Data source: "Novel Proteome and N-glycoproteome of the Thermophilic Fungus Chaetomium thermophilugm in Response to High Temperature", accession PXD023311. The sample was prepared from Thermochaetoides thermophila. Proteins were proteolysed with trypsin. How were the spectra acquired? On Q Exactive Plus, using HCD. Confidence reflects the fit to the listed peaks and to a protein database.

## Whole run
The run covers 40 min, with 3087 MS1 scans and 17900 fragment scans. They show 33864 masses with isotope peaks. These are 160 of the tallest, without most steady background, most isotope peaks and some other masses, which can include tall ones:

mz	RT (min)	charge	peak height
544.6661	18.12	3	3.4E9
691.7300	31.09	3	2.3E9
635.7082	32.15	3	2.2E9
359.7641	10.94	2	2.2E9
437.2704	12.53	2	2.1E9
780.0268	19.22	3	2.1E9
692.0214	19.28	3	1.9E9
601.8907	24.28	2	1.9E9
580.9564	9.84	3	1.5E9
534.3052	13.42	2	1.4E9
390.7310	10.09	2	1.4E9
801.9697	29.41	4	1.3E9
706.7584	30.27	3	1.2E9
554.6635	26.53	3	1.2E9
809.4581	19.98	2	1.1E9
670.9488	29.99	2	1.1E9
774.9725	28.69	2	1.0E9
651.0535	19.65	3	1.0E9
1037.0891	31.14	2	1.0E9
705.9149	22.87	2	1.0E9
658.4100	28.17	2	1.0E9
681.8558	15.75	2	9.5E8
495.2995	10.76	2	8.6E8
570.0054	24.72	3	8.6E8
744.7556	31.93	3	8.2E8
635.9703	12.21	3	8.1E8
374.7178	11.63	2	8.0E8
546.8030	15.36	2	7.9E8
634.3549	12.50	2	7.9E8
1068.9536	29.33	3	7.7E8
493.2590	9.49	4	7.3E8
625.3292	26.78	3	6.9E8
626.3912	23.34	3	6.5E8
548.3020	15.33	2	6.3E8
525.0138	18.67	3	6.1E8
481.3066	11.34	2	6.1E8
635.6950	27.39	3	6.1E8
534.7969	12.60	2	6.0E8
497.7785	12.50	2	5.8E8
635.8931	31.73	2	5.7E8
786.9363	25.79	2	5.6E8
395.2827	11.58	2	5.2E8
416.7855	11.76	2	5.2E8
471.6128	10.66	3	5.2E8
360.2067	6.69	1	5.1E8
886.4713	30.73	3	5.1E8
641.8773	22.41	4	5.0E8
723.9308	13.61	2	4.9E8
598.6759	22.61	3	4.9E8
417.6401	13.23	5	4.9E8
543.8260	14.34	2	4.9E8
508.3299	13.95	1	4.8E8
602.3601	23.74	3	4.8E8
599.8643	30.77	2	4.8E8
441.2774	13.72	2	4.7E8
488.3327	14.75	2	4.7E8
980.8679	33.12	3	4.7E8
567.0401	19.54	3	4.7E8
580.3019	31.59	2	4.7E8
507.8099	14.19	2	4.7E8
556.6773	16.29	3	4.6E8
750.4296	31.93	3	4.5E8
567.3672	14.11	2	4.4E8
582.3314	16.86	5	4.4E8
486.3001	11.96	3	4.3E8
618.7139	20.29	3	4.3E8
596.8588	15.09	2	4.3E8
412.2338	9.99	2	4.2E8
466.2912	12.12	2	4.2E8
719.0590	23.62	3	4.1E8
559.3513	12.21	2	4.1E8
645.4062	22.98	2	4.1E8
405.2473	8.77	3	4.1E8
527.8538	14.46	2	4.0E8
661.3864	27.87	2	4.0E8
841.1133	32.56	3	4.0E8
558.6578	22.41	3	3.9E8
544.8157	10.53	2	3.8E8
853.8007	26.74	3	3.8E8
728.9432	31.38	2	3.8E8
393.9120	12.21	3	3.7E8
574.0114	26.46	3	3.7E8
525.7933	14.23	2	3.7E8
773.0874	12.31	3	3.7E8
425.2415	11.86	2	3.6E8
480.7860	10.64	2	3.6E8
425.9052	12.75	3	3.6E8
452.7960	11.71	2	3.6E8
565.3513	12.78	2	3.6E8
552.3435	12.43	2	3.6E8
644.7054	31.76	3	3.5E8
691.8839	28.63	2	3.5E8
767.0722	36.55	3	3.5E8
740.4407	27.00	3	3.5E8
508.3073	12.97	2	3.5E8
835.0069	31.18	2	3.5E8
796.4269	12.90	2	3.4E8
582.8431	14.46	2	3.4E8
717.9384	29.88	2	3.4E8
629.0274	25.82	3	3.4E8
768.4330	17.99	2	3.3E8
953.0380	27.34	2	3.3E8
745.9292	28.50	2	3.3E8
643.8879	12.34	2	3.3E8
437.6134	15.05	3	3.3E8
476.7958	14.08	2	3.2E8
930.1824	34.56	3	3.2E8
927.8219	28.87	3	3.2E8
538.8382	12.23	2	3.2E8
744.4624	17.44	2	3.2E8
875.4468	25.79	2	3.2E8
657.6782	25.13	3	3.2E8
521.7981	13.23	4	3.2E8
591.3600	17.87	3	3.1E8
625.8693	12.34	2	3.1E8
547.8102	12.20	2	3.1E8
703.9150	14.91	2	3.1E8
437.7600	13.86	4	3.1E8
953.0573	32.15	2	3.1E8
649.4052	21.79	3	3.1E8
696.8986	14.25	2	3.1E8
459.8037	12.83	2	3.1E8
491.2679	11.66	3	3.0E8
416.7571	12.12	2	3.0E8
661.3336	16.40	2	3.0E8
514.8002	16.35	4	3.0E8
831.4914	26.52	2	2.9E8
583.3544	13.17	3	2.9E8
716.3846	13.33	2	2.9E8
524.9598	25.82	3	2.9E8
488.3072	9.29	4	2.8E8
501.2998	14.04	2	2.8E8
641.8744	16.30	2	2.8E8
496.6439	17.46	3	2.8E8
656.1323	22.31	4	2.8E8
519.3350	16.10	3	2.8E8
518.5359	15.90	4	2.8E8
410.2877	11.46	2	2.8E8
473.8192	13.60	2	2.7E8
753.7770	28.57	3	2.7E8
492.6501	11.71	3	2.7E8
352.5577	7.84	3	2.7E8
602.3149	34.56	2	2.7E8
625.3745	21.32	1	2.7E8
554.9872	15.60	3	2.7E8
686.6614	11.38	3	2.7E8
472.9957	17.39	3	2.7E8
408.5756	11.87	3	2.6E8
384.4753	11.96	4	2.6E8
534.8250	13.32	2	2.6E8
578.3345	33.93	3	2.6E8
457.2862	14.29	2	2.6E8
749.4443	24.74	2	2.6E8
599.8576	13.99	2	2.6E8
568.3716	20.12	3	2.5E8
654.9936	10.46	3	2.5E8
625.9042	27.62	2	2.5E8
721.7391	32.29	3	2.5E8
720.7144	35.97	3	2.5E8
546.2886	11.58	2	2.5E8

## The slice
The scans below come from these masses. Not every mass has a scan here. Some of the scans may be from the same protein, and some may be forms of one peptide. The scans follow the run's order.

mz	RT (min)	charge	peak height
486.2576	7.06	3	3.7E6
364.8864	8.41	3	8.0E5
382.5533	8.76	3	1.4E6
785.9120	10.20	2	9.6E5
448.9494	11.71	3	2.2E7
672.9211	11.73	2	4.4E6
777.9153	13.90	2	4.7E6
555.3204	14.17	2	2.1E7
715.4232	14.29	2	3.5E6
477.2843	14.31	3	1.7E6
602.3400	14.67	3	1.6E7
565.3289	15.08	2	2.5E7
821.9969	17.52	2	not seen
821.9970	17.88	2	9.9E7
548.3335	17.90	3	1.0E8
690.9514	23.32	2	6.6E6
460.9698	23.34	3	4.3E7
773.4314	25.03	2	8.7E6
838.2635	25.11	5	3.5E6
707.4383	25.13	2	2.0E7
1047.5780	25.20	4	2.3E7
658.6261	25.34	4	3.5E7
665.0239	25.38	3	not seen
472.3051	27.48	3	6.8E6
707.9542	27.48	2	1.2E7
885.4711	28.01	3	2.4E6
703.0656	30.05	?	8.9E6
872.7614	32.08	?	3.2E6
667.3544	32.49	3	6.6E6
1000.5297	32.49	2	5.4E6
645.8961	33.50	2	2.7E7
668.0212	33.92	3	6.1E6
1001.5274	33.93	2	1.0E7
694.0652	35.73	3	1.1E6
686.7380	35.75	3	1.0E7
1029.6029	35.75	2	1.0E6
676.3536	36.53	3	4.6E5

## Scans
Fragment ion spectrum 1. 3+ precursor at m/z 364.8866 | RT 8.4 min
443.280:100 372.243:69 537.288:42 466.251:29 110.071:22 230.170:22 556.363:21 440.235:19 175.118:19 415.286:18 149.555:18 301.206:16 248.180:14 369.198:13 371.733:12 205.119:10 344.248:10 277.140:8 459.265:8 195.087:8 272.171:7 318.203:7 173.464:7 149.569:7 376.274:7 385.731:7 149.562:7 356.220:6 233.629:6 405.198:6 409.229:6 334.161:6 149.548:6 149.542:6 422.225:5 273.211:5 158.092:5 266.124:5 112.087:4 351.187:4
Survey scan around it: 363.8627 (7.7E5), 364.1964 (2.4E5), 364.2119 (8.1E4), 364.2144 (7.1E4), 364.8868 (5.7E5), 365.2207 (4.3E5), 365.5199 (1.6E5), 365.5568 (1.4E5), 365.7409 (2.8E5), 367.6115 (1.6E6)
Fragment matches: 443.280: b3, 372.243: b2, 537.288: y5, 466.251: y4, 110.071: Imm-H, 230.170: tag ion, 556.363: b4, 415.286: a3, 301.206: b1, 205.119: y3++, 344.248: a2, 195.087: int. GH, 272.171: y2, 233.629: y4++, 409.229: y3, 422.225: int. AGHR, 273.211: a1, 266.124: int. AGH, 112.087: Imm-R-NH3, 351.187: int. GHR
Peptide: [+229.1629]-AAAIAGHRP - 0.99

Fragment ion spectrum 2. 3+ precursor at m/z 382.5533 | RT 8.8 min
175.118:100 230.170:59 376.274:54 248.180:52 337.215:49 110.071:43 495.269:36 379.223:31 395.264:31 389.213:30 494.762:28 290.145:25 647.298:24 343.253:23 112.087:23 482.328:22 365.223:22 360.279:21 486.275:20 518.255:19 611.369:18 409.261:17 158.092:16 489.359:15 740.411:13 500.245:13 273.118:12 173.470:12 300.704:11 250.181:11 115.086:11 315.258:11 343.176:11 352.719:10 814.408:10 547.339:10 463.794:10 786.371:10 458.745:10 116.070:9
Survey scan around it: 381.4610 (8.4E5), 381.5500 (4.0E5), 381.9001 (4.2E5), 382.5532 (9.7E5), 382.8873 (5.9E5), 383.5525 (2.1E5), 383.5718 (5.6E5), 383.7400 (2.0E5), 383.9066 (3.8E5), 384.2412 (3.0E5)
Fragment matches: 175.118: y1, 230.170: tag ion, 290.145: y2, 647.298: y5, 343.253: b1, 112.087: Imm-R-NH3, 482.328: b2-NH3, 486.275: b6++, 518.255: y4, 611.369: b3-NH3, 158.092: y1-NH3, 500.245: y4-H2O, 273.118: y2-NH3, 250.181: b2++, 315.258: a1, 786.371: y6-NH3
Peptide: [+229.1629]-LREVEDR - 0.60; or [+229.1629]-LREEVDR - 0.25
The peaks leave doubt about the order of one residue pair.

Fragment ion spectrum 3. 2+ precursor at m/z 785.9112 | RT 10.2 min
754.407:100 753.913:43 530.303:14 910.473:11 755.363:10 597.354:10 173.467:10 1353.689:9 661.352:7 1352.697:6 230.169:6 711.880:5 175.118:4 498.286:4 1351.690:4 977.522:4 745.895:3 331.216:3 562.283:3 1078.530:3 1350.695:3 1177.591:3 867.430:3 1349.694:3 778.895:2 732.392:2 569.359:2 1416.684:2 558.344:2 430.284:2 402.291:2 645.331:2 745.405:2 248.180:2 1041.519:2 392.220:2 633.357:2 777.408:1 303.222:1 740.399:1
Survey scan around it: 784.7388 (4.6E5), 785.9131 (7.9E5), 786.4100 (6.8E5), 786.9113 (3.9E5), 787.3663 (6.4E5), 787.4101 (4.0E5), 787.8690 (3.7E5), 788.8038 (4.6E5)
Fragment matches: 753.913: precursor-CH4SO++, 530.303: y6, 910.473: y10, 597.354: b5-CH4SO, 661.352: b5, 230.169: tag ion, 175.118: y1, 498.286: b4-CH4SO, 977.522: b9-CH4SO, 562.283: b4, 645.331: y7, 1041.519: b9, 633.357: a5, 740.399: b6-H2O
Peptide: [+229.1629]-GM[+15.9949]GAVPPAN[+0.9840]GGVAAR - 0.70

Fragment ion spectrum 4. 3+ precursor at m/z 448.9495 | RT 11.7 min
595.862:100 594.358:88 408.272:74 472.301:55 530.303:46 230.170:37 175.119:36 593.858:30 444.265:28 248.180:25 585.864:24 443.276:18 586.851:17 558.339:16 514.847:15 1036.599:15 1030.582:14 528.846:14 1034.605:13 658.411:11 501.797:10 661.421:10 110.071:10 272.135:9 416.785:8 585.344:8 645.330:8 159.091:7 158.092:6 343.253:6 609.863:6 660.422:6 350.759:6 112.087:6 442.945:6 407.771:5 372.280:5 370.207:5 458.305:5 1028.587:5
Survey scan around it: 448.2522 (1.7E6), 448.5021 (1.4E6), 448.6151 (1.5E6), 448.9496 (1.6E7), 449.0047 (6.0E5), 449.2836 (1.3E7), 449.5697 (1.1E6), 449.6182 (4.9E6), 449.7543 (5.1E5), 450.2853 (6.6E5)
Fragment matches: 408.272: b3++, 472.301: b4++, 530.303: y4, 230.170: tag ion, 175.119: y1, 585.864: b6++, 443.276: precursor-NH3+++, 528.846: b5++, 501.797: y6++, 272.135: y2-NH3, 645.330: y5, 158.092: y1-NH3, 343.253: b1, 350.759: b2++, 112.087: Imm-R-NH3, 442.945: precursor-H2O+++
Peptide: [+229.1629]-LK[+229.1629]DQINR - 0.99

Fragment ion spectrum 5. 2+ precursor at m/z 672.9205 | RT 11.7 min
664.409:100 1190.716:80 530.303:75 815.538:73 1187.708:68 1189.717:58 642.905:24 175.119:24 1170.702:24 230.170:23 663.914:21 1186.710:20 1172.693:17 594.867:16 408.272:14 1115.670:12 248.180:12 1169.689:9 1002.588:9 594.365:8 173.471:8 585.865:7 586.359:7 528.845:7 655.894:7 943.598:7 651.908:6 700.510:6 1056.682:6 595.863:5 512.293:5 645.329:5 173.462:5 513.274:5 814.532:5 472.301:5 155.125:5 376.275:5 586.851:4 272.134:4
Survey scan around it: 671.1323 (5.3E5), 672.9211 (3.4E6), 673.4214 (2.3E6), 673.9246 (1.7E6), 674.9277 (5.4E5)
Same neutral mass as scan 4, at another charge and at about the same time. Recurring here: scan 4's b4++, b5++, b6++, y1, y4 and y5.
Fragment matches: 664.409: precursor-NH3++, 530.303: y4, 815.538: b3, 175.119: y1, 230.170: tag ion, 663.914: precursor-H2O++, 1002.588: y6, 585.865: b6++, 528.845: b5++, 943.598: b4, 700.510: b2, 1056.682: b5, 512.293: y4-H2O, 645.329: y5, 513.274: y4-NH3, 472.301: b4++, 272.134: y2-NH3
Peptide: [+229.1629]-LK[+229.1629]DQINR - 0.99

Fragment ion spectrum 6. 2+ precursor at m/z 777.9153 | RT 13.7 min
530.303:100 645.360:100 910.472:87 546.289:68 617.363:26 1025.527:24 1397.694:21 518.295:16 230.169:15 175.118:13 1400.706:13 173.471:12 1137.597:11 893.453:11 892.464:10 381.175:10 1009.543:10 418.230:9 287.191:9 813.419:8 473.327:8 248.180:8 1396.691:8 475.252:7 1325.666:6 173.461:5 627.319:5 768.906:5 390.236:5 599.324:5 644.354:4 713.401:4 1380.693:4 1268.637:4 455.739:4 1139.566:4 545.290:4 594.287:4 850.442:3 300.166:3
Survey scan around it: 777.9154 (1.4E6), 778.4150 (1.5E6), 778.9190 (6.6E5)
Fragment matches: 530.303: y6, 645.360: b5, 910.472: y10, 546.289: b4, 617.363: a5, 1025.527: b9, 518.295: a4, 230.169: tag ion, 175.118: y1, 1137.597: y13, 893.453: y10-NH3, 381.175: int. PPAN[+0.9840], 1009.543: y11, 418.230: b2, 287.191: b1, 813.419: y9, 475.252: b3, 768.906: precursor-H2O++, 390.236: a2, 1268.637: y14, 455.739: y10++, 1139.566: b11, 300.166: y3-NH3
Peptide: [+229.1629]-GMGAVPPAN[+0.9840]GGVAAR - 0.95

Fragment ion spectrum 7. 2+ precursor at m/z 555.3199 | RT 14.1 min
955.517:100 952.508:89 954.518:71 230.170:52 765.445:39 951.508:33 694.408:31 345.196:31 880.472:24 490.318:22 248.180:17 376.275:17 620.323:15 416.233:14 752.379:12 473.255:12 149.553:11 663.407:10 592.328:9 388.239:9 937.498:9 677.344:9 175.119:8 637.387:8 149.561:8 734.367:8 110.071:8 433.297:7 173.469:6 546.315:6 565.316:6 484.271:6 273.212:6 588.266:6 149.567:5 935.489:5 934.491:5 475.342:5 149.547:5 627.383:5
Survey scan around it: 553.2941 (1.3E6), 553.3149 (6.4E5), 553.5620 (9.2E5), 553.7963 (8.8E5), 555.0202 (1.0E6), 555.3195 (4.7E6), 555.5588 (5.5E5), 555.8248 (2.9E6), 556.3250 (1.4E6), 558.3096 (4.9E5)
Fragment matches: 230.170: tag ion, 765.445: y6, 694.408: y5, 345.196: b1, 490.318: y3, 376.275: y1, 620.323: b4, 416.233: b2, 473.255: b3, 592.328: a4, 388.239: a2, 677.344: b5, 637.387: y4, 734.367: b6, 433.297: y2, 546.315: precursor-H2O++
Peptide: [+229.1629]-DAGFGGK[+229.1629] - 0.99

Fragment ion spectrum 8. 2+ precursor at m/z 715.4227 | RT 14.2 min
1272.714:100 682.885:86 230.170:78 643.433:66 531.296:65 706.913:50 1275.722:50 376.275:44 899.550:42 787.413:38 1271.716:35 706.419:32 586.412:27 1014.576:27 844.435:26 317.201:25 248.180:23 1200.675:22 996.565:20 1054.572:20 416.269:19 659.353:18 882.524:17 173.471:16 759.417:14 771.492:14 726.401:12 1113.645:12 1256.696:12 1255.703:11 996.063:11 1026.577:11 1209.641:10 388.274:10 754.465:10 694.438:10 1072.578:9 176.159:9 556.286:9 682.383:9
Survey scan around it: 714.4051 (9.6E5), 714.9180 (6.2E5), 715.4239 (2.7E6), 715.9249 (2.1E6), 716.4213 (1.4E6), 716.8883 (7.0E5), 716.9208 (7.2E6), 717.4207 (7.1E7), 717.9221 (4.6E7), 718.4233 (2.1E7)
Fragment matches: 230.170: tag ion, 643.433: y4, 531.296: b3, 706.913: precursor-NH3++, 376.275: y1, 899.550: y6, 787.413: b5, 706.419: precursor-H2O++, 586.412: y3, 1014.576: y7, 844.435: b6, 317.201: b1, 1054.572: b8, 416.269: b2, 659.353: b4, 882.524: y6-NH3, 759.417: a5, 771.492: y5, 1113.645: y8, 1026.577: a8, 388.274: a2, 754.465: y5-NH3
Peptide: [+229.1629]-SVN[+0.9840]QQGPLK[+229.1629] - 0.99

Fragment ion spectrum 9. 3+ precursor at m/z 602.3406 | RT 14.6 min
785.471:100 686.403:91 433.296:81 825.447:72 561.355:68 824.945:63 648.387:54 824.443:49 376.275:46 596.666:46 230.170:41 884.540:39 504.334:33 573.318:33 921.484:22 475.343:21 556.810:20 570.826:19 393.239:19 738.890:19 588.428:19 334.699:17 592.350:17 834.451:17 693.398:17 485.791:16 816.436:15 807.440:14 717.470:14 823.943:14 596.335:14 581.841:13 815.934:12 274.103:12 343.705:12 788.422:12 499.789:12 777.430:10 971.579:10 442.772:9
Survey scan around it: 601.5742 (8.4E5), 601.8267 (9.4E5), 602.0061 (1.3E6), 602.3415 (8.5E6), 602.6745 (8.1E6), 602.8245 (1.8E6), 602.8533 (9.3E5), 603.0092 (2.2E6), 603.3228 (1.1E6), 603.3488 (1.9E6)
Fragment matches: 785.471: b5, 686.403: b4, 433.296: y2, 561.355: y4, 648.387: y5, 376.275: y1, 596.666: precursor-NH3+++, 230.170: tag ion, 884.540: b6, 504.334: y3, 573.318: b3, 921.484: y8, 834.451: y7, 816.436: y7-H2O, 596.335: precursor-H2O+++, 274.103: int. SGE, 777.430: y6, 971.579: b7
Peptide: [+229.1629]-NQTIVVSGESGAGK[+229.1629] - 0.99

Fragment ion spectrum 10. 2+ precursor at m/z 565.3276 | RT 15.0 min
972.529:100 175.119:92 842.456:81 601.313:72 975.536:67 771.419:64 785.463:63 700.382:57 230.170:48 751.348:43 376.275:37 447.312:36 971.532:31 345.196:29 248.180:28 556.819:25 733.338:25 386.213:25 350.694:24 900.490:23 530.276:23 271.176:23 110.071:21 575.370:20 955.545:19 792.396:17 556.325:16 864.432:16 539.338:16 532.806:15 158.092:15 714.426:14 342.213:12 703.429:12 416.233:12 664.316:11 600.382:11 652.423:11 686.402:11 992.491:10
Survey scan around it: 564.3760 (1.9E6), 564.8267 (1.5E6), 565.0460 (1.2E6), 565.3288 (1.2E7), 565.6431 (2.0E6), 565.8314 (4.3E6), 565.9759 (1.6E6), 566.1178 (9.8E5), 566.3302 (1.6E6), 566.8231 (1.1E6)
Fragment matches: 175.119: y1, 842.456: b7, 601.313: b4, 771.419: b6, 785.463: y8, 700.382: b5, 230.170: tag ion, 345.196: b1, 556.819: precursor-NH3++, 530.276: b3, 271.176: y2-NH3, 955.545: b8, 556.325: precursor-H2O++, 158.092: y1-NH3, 714.426: y7, 342.213: y3-NH3, 416.233: b2, 600.382: y6
Peptide: [+229.1629]-DANAVAALR - 0.99

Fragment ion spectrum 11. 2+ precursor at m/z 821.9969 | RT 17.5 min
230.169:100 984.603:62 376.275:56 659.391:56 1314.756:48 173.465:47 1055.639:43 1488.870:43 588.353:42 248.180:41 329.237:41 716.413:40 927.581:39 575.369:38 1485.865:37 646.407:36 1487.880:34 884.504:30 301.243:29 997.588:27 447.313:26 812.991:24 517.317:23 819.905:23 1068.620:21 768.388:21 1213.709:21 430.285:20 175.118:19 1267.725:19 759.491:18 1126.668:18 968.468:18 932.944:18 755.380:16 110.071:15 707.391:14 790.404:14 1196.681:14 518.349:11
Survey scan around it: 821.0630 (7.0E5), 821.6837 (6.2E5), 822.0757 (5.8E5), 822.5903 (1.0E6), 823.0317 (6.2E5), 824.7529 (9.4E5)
Fragment matches: 230.169: tag ion, 984.603: y9, 376.275: y1, 659.391: b5, 1314.756: y13, 1055.639: y10, 588.353: b4, 329.237: b1, 716.413: b6, 927.581: y8, 575.369: y4, 646.407: y5, 884.504: b8, 301.243: a1, 997.588: b9, 447.313: y2, 812.991: precursor-H2O++, 517.317: b3, 1068.620: b10, 1213.709: y12, 430.285: b2, 1267.725: b13, 759.491: y6, 1126.668: y11, 1196.681: b12, 518.349: y3
Peptide: [+229.1629]-VTSAAGPALAGAAK[+229.1629] - 0.99

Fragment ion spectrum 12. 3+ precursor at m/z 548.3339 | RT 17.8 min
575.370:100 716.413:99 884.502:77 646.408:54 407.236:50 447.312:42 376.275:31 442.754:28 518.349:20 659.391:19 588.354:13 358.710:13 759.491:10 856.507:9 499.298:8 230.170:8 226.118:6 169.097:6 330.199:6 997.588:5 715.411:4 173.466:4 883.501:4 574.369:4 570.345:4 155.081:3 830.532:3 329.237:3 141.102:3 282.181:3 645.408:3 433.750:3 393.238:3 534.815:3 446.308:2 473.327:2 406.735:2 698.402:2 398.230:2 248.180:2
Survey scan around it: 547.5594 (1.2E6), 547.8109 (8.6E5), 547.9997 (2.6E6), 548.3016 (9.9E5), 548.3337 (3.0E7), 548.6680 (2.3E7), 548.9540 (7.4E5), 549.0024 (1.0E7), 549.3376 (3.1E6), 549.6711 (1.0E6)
Same neutral mass as scan 11, at another charge and at about the same time. Shared peaks include that scan's b8, b9, y1, y2, y3, y4, y5 and y6.
Fragment matches: 575.370: y4, 716.413: b6, 884.502: b8, 646.408: y5, 447.312: y2, 376.275: y1, 518.349: y3, 659.391: b5, 588.354: b4, 759.491: y6, 856.507: a8, 230.170: tag ion, 226.118: int. AGP, 169.097: int. PA, 997.588: b9, 570.345: b4-H2O, 155.081: int. GP, 830.532: y7, 329.237: b1, 141.102: int. PA-CO, 282.181: int. PAL, 698.402: b6-H2O
Peptide: [+229.1629]-VTSAAGPALAGAAK[+229.1629] - 0.99

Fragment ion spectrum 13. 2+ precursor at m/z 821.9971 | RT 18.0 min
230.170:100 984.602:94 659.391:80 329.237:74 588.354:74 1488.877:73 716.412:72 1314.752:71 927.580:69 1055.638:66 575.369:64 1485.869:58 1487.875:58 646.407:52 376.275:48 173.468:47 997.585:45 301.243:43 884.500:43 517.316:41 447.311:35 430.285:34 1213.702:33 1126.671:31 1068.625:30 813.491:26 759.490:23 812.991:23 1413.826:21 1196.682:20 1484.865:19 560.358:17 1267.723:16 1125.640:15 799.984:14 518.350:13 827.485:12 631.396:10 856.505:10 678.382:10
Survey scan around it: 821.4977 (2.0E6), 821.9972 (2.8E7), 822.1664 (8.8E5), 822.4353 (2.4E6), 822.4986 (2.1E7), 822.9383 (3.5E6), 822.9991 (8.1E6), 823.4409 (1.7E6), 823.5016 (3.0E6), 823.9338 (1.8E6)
Same neutral mass as scan 12, in a different charge state and at about the same time. The peaks in common include scan 12's b8, b9, y1, y2, y3, y4, y5 and y6.
Fragment matches: 230.170: tag ion, 984.602: y9, 659.391: b5, 329.237: b1, 588.354: b4, 716.412: b6, 1314.752: y13, 927.580: y8, 1055.638: y10, 575.369: y4, 646.407: y5, 376.275: y1, 997.585: b9, 301.243: a1, 884.500: b8, 517.316: b3, 447.311: y2, 430.285: b2, 1213.702: y12, 1126.671: y11, 1068.625: b10, 813.491: precursor-H2O++ isotope, 759.490: y6, 812.991: precursor-H2O++, 1196.682: b12, 560.358: a4, 1267.723: b13, 1125.640: b11, 518.350: y3, 631.396: a5, 856.505: a8
Peptide: [+229.1629]-VTSAAGPALAGAAK[+229.1629] - 0.99

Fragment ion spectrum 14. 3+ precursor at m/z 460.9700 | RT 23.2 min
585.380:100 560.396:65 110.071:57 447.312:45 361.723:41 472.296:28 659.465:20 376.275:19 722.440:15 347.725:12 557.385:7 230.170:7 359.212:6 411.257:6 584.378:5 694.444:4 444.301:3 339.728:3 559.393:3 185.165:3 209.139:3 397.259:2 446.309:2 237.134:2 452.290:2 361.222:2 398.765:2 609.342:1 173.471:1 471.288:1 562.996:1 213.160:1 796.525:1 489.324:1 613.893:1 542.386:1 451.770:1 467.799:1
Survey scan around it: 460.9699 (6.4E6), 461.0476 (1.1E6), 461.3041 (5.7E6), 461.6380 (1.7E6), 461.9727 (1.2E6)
Fragment matches: 585.380: b3, 560.396: y3, 110.071: Imm-H, 447.312: y2, 361.723: b4++, 472.296: b2, 659.465: y4, 376.275: y1, 722.440: b4, 557.385: a3, 230.170: tag ion, 359.212: b1, 411.257: b5++, 694.444: a4, 444.301: a2, 185.165: int. VL-CO, 209.139: int. HV-CO, 237.134: int. HV, 398.765: y5++, 213.160: int. VL, 796.525: y5, 542.386: y3-H2O, 467.799: b6++
Peptide: [+229.1629]-ELLHVLAK[+229.1629] - 0.99

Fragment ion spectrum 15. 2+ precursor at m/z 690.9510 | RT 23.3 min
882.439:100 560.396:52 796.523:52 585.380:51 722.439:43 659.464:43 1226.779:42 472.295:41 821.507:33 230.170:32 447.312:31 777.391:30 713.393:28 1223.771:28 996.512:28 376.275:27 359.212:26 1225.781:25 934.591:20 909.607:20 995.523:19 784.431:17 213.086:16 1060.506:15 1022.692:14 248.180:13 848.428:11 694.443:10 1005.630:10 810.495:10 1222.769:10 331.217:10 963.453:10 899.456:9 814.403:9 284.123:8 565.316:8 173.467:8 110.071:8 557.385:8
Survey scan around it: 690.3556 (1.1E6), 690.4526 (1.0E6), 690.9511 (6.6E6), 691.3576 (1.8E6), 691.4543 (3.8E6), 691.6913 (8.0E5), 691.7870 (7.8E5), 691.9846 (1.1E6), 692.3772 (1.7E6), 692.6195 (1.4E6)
Same neutral mass as scan 14, at another charge and at about the same time. Shared peaks include scan 14's b2, b3, b4, y1, y2, y3, y4 and y5.
Fragment matches: 560.396: y3, 796.523: y5, 585.380: b3, 722.439: b4, 659.464: y4, 472.295: b2, 821.507: b5, 230.170: tag ion, 447.312: y2, 376.275: y1, 359.212: b1, 934.591: b6, 909.607: y6, 1022.692: y7, 694.443: a4, 1005.630: b7, 331.217: a1, 110.071: Imm-H, 557.385: a3
Peptide: [+229.1629]-ELLHVLAK[+229.1629] - 0.99

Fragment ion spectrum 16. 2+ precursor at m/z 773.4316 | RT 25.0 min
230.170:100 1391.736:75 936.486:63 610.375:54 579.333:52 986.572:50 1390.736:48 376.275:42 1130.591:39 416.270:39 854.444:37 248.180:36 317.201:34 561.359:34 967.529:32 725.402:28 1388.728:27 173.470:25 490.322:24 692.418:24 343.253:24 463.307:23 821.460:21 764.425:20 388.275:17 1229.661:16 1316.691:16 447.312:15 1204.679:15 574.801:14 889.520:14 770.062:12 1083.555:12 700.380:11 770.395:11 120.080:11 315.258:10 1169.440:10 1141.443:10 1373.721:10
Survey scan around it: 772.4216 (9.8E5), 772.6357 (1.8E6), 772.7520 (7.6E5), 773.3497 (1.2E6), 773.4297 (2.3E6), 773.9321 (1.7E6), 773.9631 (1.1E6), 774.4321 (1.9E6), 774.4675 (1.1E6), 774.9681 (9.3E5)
Fragment matches: 230.170: tag ion, 936.486: b6, 610.375: y3, 579.333: b3, 376.275: y1, 1130.591: y7, 416.270: b2, 854.444: y5, 317.201: b1, 967.529: y6, 725.402: y4, 692.418: b4, 463.307: y2, 821.460: b5, 764.425: precursor-H2O++, 388.275: a2, 1229.661: y8, 1083.555: b7, 120.080: Imm-F
Peptide: [+229.1629]-SVYIEDFSK[+229.1629] - 0.99

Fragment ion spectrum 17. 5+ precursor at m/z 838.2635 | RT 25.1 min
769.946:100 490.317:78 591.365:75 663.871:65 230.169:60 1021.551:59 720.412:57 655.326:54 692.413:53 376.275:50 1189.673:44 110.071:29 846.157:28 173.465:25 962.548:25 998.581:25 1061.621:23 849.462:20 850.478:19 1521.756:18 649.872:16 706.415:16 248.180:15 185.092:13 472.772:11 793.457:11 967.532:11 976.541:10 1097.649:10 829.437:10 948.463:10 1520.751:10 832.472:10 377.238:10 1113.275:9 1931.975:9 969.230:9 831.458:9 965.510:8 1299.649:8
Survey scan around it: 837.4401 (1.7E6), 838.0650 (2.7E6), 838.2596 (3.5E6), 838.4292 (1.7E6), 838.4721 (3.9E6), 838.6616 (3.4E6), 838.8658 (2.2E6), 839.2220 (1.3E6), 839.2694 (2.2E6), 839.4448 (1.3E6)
Fragment matches: 769.946: b12++, 490.317: y2, 591.365: y3, 663.871: b10++, 230.169: tag ion, 720.412: b11++, 692.413: y4, 376.275: y1, 1189.673: b9, 110.071: Imm-H, 846.157: b19+++, 962.548: b7, 1061.621: b8, 849.462: b6, 850.478: y6, 793.457: y5, 967.532: b16-H2O++, 976.541: b16++, 832.472: y6-H2O, 377.238: b1, 1113.275: y27+++, 831.458: b6-H2O, 965.510: y7
Peptide: [+229.1629]-FAVNSTIVQHIVPTSQINK[+229.1629]PVATTSEDGTTTNK[+229.1629] at M+1 - 0.95

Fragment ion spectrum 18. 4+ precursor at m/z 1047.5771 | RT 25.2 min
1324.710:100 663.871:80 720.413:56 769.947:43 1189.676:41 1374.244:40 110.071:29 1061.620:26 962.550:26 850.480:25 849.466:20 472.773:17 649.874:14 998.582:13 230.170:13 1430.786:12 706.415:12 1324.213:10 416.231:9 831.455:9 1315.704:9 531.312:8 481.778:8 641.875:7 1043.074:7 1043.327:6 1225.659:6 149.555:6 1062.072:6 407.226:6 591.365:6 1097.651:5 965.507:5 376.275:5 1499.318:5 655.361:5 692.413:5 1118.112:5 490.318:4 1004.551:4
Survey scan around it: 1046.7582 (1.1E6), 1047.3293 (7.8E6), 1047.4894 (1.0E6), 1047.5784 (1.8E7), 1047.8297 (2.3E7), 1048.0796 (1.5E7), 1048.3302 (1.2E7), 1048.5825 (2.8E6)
Fragment matches: 1324.710: y21++, 663.871: b10++, 720.413: b11++, 769.947: b12++, 1189.676: b9, 1374.244: y22++, 110.071: Imm-H, 1061.620: b8, 962.550: b7, 850.480: y6, 849.466: b6, 230.170: tag ion, 1430.786: y23++, 831.455: b6-H2O, 1315.704: y21-H2O++, 1043.074: precursor-NH3++++, 1043.327: precursor-NH3++++ isotope, 1225.659: y19++, 591.365: y3, 965.507: y7, 376.275: y1, 1499.318: y24++, 655.361: b10-NH3++, 692.413: y4, 1118.112: y17++, 490.318: y2, 1004.551: y15++
Peptide: [+229.1629]-FAVNSTIVQHIVPTSQINK[+229.1629]PVATTSEDGTTTNK[+229.1629] at M+1 - 0.99

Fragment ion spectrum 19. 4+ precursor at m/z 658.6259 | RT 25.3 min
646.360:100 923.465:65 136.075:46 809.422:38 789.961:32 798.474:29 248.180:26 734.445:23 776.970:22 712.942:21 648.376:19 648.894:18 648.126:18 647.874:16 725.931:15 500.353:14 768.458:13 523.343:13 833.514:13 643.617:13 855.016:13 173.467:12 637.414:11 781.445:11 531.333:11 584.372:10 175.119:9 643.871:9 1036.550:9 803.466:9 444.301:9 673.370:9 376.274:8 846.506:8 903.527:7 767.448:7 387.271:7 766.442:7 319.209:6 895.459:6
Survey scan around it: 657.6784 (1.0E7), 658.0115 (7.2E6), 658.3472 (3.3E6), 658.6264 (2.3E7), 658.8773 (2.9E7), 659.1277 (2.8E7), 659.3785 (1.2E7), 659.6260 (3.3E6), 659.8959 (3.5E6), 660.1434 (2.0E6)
Fragment matches: nothing assigned
Peptide: no reliable match

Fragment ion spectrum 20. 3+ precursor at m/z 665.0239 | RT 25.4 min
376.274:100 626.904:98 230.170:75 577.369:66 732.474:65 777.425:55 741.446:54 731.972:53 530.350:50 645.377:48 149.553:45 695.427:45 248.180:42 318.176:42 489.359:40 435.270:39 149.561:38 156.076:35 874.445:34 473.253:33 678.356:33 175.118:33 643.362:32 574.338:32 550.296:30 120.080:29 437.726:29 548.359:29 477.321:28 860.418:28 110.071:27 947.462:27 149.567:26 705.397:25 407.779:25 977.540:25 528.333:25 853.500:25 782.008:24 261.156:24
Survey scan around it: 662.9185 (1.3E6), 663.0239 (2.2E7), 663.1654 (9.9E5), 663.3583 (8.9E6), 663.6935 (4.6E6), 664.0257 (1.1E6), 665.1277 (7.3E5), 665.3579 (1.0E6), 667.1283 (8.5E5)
Fragment matches: 230.170: tag ion, 777.425: y6, 645.377: b5, 435.270: y3, 874.445: b7, 678.356: y5, 175.118: y1, 574.338: b4, 550.296: y4, 120.080: Imm-F, 977.540: y8
Peptide: [+229.1629]-AATTANDAATVVQN[+0.9840]FLR - 0.98

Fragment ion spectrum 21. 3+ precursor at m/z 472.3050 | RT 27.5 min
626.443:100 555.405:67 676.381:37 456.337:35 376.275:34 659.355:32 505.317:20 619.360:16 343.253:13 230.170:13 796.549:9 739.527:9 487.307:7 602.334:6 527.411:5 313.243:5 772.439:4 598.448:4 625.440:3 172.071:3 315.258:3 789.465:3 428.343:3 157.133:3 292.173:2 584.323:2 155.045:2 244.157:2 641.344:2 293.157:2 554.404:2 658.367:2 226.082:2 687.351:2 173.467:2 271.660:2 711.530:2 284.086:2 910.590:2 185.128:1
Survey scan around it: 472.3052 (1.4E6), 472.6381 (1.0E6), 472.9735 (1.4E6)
Fragment matches: 626.443: b4, 555.405: b3, 676.381: y4, 456.337: b2, 376.275: y1, 659.355: y4-NH3, 505.317: y2, 619.360: y3, 343.253: b1, 230.170: tag ion, 796.549: b6, 739.527: b5, 487.307: y2-H2O, 602.334: y3-NH3, 527.411: a3, 772.439: y5-NH3, 598.448: a4, 172.071: int. GN, 315.258: a1, 789.465: y5, 428.343: a2, 157.133: int. AL-CO, 244.157: y2-H2O++, 658.367: y4-H2O, 711.530: a5, 910.590: b7, 185.128: int. AL
Peptide: [+229.1629]-LLVALGNEK[+229.1629] - 0.99

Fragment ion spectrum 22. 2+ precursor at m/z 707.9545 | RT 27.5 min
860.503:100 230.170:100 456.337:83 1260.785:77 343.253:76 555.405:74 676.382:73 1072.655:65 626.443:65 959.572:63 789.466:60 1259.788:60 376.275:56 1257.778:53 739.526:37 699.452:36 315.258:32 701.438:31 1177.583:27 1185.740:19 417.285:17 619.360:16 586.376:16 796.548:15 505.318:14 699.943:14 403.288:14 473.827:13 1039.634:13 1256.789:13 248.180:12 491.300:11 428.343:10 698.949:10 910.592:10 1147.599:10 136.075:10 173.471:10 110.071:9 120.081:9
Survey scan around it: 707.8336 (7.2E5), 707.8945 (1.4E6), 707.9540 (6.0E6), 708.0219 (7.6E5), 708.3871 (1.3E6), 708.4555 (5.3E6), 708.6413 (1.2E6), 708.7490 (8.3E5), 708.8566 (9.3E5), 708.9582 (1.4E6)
Same neutral mass as scan 21, in a different charge state and at about the same time. Recurring here: that scan's b5, b6, b7, y1, y2, y3, y4 and y5.
Fragment matches: 860.503: y6, 230.170: tag ion, 456.337: b2, 343.253: b1, 555.405: b3, 676.382: y4, 1072.655: y8, 626.443: b4, 959.572: y7, 789.466: y5, 376.275: y1, 739.526: b5, 315.258: a1, 619.360: y3, 796.548: b6, 505.318: y2, 1039.634: b8, 428.343: a2, 698.949: precursor-H2O++, 910.592: b7
Peptide: [+229.1629]-LLVALGNEK[+229.1629] - 0.99

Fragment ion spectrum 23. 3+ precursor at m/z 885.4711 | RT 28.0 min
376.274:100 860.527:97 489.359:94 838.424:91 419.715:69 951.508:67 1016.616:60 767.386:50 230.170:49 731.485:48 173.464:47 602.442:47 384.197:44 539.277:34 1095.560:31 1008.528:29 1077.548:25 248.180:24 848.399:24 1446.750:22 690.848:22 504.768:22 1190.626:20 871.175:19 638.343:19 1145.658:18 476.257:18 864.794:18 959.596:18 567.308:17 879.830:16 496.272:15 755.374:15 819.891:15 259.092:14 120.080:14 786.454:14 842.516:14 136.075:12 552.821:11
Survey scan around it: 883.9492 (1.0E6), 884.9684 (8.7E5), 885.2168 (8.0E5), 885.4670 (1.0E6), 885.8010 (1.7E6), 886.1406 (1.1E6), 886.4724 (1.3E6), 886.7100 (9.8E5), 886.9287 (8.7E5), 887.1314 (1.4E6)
Fragment matches: 376.274: y1, 860.527: y5, 489.359: y2, 838.424: b6, 419.715: b6++, 951.508: b7, 1016.616: y7, 767.386: b5, 230.170: tag ion, 731.485: y4, 602.442: y3, 384.197: b5++, 539.277: b9-H2O++, 1095.560: b9, 1008.528: b8, 1077.548: b9-H2O, 848.399: b15++, 1446.750: y11, 690.848: b12++, 504.768: b8++, 1190.626: b10-H2O, 638.343: b4, 1145.658: y8, 476.257: b7++, 959.596: y6, 567.308: b3, 496.272: b2, 755.374: b13++, 819.891: b14++, 259.092: int. EE, 842.516: y5-H2O
Peptide: [+229.1629]-HEAAEALGSLGDEEGVEEILK[+229.1629] - 0.99

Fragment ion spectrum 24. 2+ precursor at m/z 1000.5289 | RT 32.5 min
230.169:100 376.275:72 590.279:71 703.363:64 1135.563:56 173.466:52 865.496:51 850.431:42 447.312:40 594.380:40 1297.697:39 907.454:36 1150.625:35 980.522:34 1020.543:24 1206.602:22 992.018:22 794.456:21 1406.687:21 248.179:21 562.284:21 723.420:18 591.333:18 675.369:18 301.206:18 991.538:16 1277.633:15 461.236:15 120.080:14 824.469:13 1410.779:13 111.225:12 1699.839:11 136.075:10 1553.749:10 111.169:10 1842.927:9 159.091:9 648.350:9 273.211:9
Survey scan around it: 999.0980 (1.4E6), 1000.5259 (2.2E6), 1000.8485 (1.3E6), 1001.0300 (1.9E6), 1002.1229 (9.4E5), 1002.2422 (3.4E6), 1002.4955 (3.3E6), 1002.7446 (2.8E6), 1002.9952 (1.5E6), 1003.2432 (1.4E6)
Fragment matches: 230.169: tag ion, 376.275: y1, 590.279: b3, 703.363: b4, 1135.563: b8, 865.496: y6, 850.431: b5, 447.312: y2, 594.380: y3, 1297.697: y10, 907.454: b6, 1150.625: y9, 980.522: y7, 1020.543: b7, 1206.602: b9, 992.018: precursor-NH3++, 794.456: y5, 1406.687: b11, 562.284: a3, 723.420: y4, 675.369: a4, 301.206: b1, 1277.633: b10, 461.236: b2, 120.080: Imm-F, 1410.779: y11, 1699.839: y13, 1553.749: b12, 273.211: a1
Peptide: [+229.1629]-AC[+57.0215]EIFGIDAAEFAK[+229.1629] - 0.99

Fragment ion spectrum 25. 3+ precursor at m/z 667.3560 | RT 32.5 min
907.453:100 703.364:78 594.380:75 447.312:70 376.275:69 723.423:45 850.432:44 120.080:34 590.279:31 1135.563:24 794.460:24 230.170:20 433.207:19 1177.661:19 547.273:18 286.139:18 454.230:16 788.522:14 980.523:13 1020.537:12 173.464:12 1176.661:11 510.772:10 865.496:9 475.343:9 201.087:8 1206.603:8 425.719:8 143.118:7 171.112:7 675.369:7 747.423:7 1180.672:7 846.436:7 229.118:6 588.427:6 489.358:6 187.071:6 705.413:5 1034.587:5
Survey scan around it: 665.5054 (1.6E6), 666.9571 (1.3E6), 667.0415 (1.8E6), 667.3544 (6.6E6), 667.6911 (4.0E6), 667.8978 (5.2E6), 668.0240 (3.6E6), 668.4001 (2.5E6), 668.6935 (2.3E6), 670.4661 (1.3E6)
The same neutral mass as scan 24, in a different charge state and at about the same time. Recurring here: scan 24's b9, y1, y2, y3, y4, y5, y6 and y7.
Fragment matches: 907.453: b6, 703.364: b4, 594.380: y3, 447.312: y2, 376.275: y1, 723.423: y4, 850.432: b5, 120.080: Imm-F, 590.279: b3, 1135.563: b8, 794.460: y5, 230.170: tag ion, 433.207: int. FGID, 286.139: int. GID, 980.523: y7, 1020.537: b7, 865.496: y6, 201.087: int. AE, 1206.603: b9, 143.118: int. GI-CO, 171.112: int. GI, 675.369: a4, 229.118: int. ID, 187.071: int. DA, 705.413: y4-H2O
Peptide: [+229.1629]-AC[+57.0215]EIFGIDAAEFAK[+229.1629] - 0.99
Looks chimeric with: [+229.1629]-AMDWLLK[+229.1629] (2+), giving 489.358: y2, 547.273: b3, 788.522: y4, 846.436: b5, 1034.587: y6

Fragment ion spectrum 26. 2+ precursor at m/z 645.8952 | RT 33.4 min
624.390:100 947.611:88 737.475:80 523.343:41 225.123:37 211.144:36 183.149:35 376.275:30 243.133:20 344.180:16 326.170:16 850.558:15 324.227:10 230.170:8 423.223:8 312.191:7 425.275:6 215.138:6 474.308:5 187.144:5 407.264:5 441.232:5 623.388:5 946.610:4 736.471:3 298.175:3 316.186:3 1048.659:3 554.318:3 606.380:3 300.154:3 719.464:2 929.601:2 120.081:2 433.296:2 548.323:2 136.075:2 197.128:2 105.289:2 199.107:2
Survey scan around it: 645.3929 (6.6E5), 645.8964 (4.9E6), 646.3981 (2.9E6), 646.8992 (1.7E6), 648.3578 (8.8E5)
Fragment matches: 624.390: y3, 947.611: y6, 737.475: y4, 523.343: y2, 225.123: b2-H2O, 211.144: int. PI, 183.149: int. PI-CO, 376.275: y1, 243.133: b2, 344.180: b3, 326.170: b3-H2O, 850.558: y5, 324.227: int. PII, 230.170: tag ion, 423.223: b4-H2O, 312.191: int. ITP, 425.275: int. ITPI, 215.138: a2, 474.308: y6++, 441.232: b4, 316.186: a3, 1048.659: y7, 554.318: b5, 606.380: y3-H2O, 719.464: y4-H2O, 929.601: y6-H2O, 120.081: Imm-F, 199.107: int. TP
Peptide: [+42.0106]-SITPIITFK[+229.1629] - 0.99

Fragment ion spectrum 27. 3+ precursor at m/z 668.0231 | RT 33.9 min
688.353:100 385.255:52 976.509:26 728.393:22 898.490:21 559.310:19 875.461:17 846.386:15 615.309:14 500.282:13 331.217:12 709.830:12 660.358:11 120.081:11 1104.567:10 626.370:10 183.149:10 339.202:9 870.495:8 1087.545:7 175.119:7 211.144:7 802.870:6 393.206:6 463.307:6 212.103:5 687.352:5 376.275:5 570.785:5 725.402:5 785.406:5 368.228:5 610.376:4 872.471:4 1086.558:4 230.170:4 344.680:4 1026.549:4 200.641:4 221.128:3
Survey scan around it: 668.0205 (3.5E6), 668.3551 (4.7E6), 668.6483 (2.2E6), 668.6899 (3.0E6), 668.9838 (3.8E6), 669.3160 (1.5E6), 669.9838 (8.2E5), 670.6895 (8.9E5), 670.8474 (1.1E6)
Fragment matches: 688.353: b4, 385.255: y3, 976.509: y8, 728.393: y6, 898.490: b6, 559.310: b3, 875.461: y7, 615.309: y5, 500.282: y4, 331.217: b1, 660.358: a4, 120.081: Imm-F, 1104.567: y9, 183.149: int. PL-CO, 339.202: int. PLQ, 870.495: a6, 1087.545: y9-NH3, 175.119: y1, 211.144: int. PL, 785.406: b5, 368.228: y3-NH3, 1086.558: y9-H2O, 230.170: tag ion, 1026.549: b7
Peptide: [+229.1629]-TPMEPLQTFLDDPLR - 0.99

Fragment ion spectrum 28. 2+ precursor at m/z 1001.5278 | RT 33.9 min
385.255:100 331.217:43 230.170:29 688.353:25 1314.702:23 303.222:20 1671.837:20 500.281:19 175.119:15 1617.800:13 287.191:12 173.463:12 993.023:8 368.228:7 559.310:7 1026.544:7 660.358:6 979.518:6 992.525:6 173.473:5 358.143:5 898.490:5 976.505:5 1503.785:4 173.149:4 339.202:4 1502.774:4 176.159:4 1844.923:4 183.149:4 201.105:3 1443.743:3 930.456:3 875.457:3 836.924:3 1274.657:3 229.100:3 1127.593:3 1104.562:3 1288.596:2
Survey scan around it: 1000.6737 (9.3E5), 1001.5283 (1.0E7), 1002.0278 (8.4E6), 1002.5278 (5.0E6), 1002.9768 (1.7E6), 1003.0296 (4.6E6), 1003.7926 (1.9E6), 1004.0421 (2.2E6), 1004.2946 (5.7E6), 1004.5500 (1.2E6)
Same neutral mass as scan 27, in a different charge state and at about the same time. Shared peaks include scan 27's b6, b7, y1, y3, y4, y7, y8 and y9.
Fragment matches: 385.255: y3, 331.217: b1, 230.170: tag ion, 688.353: b4, 1314.702: y11, 303.222: a1, 1671.837: y14, 500.281: y4, 175.119: y1, 1617.800: b12, 993.023: precursor-H2O++ isotope, 368.228: y3-NH3, 559.310: b3, 1026.544: b7, 660.358: a4, 992.525: precursor-H2O++, 358.143: int. PME, 898.490: b6, 976.505: y8, 1503.785: b11 isotope, 339.202: int. PLQ, 1502.774: b11, 201.105: int. PM-CO, 1443.743: y12, 875.457: y7, 1274.657: b9, 229.100: int. PM, 1127.593: b8, 1104.562: y9
Peptide: [+229.1629]-TPMEPLQTFLDDPLR - 0.99

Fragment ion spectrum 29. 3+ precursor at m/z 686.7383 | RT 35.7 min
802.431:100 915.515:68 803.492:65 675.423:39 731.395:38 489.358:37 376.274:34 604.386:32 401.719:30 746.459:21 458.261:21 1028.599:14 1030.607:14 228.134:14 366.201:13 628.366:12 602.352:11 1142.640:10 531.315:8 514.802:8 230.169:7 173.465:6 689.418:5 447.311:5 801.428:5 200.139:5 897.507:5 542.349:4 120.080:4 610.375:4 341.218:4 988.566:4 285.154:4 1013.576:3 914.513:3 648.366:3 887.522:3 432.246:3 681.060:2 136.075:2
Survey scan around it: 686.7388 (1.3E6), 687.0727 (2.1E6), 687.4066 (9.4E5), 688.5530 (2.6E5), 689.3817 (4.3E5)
Fragment matches: 802.431: b6, 915.515: b7, 675.423: y4, 731.395: b5, 489.358: y2, 376.274: y1, 604.386: y3, 746.459: y5, 1028.599: b8, 1030.607: y8, 228.134: int. LN, 602.352: b4, 1142.640: b9, 531.315: b3, 230.169: tag ion, 200.139: int. LN-CO, 897.507: b7-H2O, 341.218: int. LLN, 285.154: int. NLG, 1013.576: y8-NH3, 887.522: a7, 432.246: b2, 681.060: precursor-NH3+++
Peptide: [+229.1629]-MAVAEALLNLGAADIK[+229.1629] - 0.99

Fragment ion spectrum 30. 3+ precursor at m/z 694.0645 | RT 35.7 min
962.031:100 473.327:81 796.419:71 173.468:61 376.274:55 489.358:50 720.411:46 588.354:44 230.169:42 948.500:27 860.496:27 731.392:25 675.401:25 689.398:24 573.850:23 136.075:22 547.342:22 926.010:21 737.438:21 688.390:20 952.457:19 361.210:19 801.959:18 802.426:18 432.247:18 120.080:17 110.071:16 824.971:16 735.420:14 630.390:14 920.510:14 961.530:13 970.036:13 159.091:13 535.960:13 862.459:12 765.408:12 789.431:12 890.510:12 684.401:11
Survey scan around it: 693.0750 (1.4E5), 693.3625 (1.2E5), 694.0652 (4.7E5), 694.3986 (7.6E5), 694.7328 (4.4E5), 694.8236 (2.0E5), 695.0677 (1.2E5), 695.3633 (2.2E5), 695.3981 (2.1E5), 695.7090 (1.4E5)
Fragment matches: 376.274: y1, 489.358: y2, 230.169: tag ion, 860.496: y15++, 731.392: b5, 675.401: y11++, 688.390: precursor-NH3+++, 361.210: b1, 802.426: b6, 432.247: b2, 824.971: y14++
Peptide: [+229.1629]-MAVAEALLNLGAADIK[+229.1629] + a sodium ion in place of a proton (+21.982 Da) (site open) - 0.40

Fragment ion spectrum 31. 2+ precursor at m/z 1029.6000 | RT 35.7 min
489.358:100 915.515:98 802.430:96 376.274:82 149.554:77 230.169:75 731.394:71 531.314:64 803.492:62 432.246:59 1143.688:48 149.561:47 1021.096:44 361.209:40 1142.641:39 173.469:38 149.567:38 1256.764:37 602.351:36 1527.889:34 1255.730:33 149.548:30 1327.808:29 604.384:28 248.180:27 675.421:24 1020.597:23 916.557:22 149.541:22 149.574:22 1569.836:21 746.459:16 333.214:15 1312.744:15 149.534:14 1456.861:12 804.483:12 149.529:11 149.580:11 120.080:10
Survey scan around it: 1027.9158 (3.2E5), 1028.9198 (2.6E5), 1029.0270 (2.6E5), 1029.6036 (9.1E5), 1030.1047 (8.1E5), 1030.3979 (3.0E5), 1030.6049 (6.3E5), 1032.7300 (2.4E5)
The same neutral mass as scan 29, in a different charge state and at about the same time. Shared peaks include scan 29's b6, b7, b9, y1, y2, y3, y4 and y5.
Fragment matches: 489.358: y2, 915.515: b7, 802.430: b6, 376.274: y1, 230.169: tag ion, 731.394: b5, 531.314: b3, 432.246: b2, 1143.688: y9, 1021.096: precursor-NH3++, 361.209: b1, 1142.641: b9, 1256.764: y10, 602.351: b4, 1527.889: y13, 1255.730: b10, 1327.808: y11, 604.384: y3, 675.421: y4, 1020.597: precursor-H2O++, 916.557: y7, 1569.836: b14, 746.459: y5, 333.214: a1, 1312.744: b11, 1456.861: y12
Peptide: [+229.1629]-MAVAEALLNLGAADIK[+229.1629] - 0.99

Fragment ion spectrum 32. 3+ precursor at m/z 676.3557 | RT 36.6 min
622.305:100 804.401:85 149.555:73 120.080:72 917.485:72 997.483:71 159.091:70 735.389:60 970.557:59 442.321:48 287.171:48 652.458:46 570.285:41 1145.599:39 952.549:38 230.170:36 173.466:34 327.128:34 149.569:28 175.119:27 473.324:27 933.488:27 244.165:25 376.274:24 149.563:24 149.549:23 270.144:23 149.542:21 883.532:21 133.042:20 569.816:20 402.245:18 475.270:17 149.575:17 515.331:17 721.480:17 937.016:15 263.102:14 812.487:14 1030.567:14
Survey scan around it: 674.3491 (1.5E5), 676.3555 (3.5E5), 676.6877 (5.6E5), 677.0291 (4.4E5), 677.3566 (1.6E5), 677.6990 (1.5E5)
Fragment matches: 622.305: b4, 804.401: y6, 120.080: Imm-F, 917.485: y7, 997.483: b7, 735.389: b5, 1145.599: y9, 230.170: tag ion, 175.119: y1, 933.488: b7-CH4SO, 133.042: Imm-C(cam), 402.245: y3, 475.270: b3, 515.331: y4, 1030.567: y8
Peptide: [+229.1629]-TSGM[+15.9949]IFDILEC[+57.0215]LVQR - 0.99

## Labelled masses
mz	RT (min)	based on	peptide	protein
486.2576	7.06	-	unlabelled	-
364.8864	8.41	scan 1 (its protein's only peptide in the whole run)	[+229.1629]-AAAIAGHRP	Putative transcription factor involved in RNA polymerase II transcription regulation (G0RZT5) (rests on one peptide)
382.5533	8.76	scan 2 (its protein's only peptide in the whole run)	[+229.1629]-LREVEDR (uncertain)	Uncharacterized protein (G0SHL9), if the peptide is right (rests on one peptide)
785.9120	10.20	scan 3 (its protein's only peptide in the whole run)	[+229.1629]-GM[+15.9949]GAVPPAN[+0.9840]GGVAAR (uncertain)	Putative transcriptional repressor protein (G0SHJ3), if the peptide is right (rests on one peptide)
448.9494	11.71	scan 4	[+229.1629]-LK[+229.1629]DQINR	Phosphoribosylformylglycinamidine synthase (G0S4K1)
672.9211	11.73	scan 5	[+229.1629]-LK[+229.1629]DQINR	Phosphoribosylformylglycinamidine synthase (G0S4K1)
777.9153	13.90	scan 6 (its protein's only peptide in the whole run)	[+229.1629]-GMGAVPPAN[+0.9840]GGVAAR	Putative transcriptional repressor protein (G0SHJ3) (rests on one peptide)
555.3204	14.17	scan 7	[+229.1629]-DAGFGGK[+229.1629]	Phosphoribosylformylglycinamidine synthase (G0S4K1)
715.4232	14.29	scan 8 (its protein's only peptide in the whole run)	[+229.1629]-SVN[+0.9840]QQGPLK[+229.1629]	Putative transcriptional repressor protein (G0SHJ3) (rests on one peptide)
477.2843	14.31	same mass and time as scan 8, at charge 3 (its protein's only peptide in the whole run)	[+229.1629]-SVN[+0.9840]QQGPLK[+229.1629]	Putative transcriptional repressor protein (G0SHJ3) (rests on one peptide)
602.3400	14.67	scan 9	[+229.1629]-NQTIVVSGESGAGK[+229.1629]	Putative myosin MYO2 protein (G0S7G6)
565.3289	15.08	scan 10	[+229.1629]-DANAVAALR	tRNA nucleotidyltransferase-like protein (G0S630)
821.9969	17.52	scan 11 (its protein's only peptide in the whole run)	[+229.1629]-VTSAAGPALAGAAK[+229.1629]	ATP synthase-like protein (G0SCT4) (rests on one peptide)
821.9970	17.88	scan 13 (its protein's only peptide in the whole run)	[+229.1629]-VTSAAGPALAGAAK[+229.1629]	ATP synthase-like protein (G0SCT4) (rests on one peptide)
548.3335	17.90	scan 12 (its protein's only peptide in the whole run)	[+229.1629]-VTSAAGPALAGAAK[+229.1629]	ATP synthase-like protein (G0SCT4) (rests on one peptide)
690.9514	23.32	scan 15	[+229.1629]-ELLHVLAK[+229.1629]	Phosphoribosylformylglycinamidine synthase (G0S4K1)
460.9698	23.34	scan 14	[+229.1629]-ELLHVLAK[+229.1629]	Phosphoribosylformylglycinamidine synthase (G0S4K1)
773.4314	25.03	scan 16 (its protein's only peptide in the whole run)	[+229.1629]-SVYIEDFSK[+229.1629]	chitinase (G0S0M3) (rests on one peptide)
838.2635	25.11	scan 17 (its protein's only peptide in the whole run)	[+229.1629]-FAVNSTIVQHIVPTSQINK[+229.1629]PVATTSEDGTTTNK[+229.1629] at M+1	Putative dynein light chain protein (G0S9H8) (rests on one peptide)
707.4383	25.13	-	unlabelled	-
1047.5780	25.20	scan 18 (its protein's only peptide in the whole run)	[+229.1629]-FAVNSTIVQHIVPTSQINK[+229.1629]PVATTSEDGTTTNK[+229.1629] at M+1	Putative dynein light chain protein (G0S9H8) (rests on one peptide)
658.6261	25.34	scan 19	unlabelled	-
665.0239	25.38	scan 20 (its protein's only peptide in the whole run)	[+229.1629]-AATTANDAATVVQN[+0.9840]FLR	Pru domain-containing protein (G0SCN9) (rests on one peptide)
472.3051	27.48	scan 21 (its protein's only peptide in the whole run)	[+229.1629]-LLVALGNEK[+229.1629]	ribonucleoside-diphosphate reductase (G0SFJ5) (rests on one peptide)
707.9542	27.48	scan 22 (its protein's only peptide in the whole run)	[+229.1629]-LLVALGNEK[+229.1629]	ribonucleoside-diphosphate reductase (G0SFJ5) (rests on one peptide)
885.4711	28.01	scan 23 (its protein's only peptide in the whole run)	[+229.1629]-HEAAEALGSLGDEEGVEEILK[+229.1629]	LIA1 (rests on one peptide)
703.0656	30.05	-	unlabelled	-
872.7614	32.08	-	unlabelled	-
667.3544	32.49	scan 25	[+229.1629]-AC[+57.0215]EIFGIDAAEFAK[+229.1629]	Putative myosin MYO2 protein (G0S7G6)
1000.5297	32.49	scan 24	[+229.1629]-AC[+57.0215]EIFGIDAAEFAK[+229.1629]	Putative myosin MYO2 protein (G0S7G6)
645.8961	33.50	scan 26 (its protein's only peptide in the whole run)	[+42.0106]-SITPIITFK[+229.1629]	Pru domain-containing protein (G0SCN9) (rests on one peptide)
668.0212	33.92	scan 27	[+229.1629]-TPMEPLQTFLDDPLR	tRNA nucleotidyltransferase-like protein (G0S630)
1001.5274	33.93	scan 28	[+229.1629]-TPMEPLQTFLDDPLR	tRNA nucleotidyltransferase-like protein (G0S630)
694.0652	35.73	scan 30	[+229.1629]-MAVAEALLNLGAADIK[+229.1629] with a sodium ion in place of a proton (+21.982 Da); the site is not settled (only a guess)	Phosphoribosylformylglycinamidine synthase (G0S4K1), if the peptide is right
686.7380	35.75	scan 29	[+229.1629]-MAVAEALLNLGAADIK[+229.1629]	Phosphoribosylformylglycinamidine synthase (G0S4K1)
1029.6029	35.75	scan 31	[+229.1629]-MAVAEALLNLGAADIK[+229.1629]	Phosphoribosylformylglycinamidine synthase (G0S4K1)
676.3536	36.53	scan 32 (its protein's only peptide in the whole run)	[+229.1629]-TSGM[+15.9949]IFDILEC[+57.0215]LVQR	Uncharacterized protein (G0S2H2) (rests on one peptide)

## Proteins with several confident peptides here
- Scans 4, 5, 7, 14, 15, 29 and 31: 4 peptides of Phosphoribosylformylglycinamidine synthase (CTHT_0031290, G0S4K1, Chaetomium thermophilum). These scans cover residues 20-26, 291-298, 526-532 and 745-760 of its 1355 residues. Scan 30 may belong here too.
- Scans 6 and 8: 2 peptides of Putative transcriptional repressor protein (CTHT_0070220, G0SHJ3, Chaetomium thermophilum). These scans cover residues 9-23 and 522-530 of its 624 residues. Scan 3 may belong here too.
- Scans 9, 24 and 25: 2 peptides of Putative myosin MYO2 protein (CTHT_0028070, G0S7G6, Chaetomium thermophilum). These scans cover residues 161-174 and 375-388 of its 1597 residues.
- Scans 10, 27 and 28: 2 peptides of tRNA nucleotidyltransferase-like protein (CTHT_0033980, G0S630, Chaetomium thermophilum). These scans cover residues 211-225 and 276-284 of its 552 residues.
- Scans 20 and 26: 2 peptides of Pru domain-containing protein (CTHT_0057900, G0SCN9, Chaetomium thermophilum). These scans cover residues 2-10 and 214-230 of its 400 residues.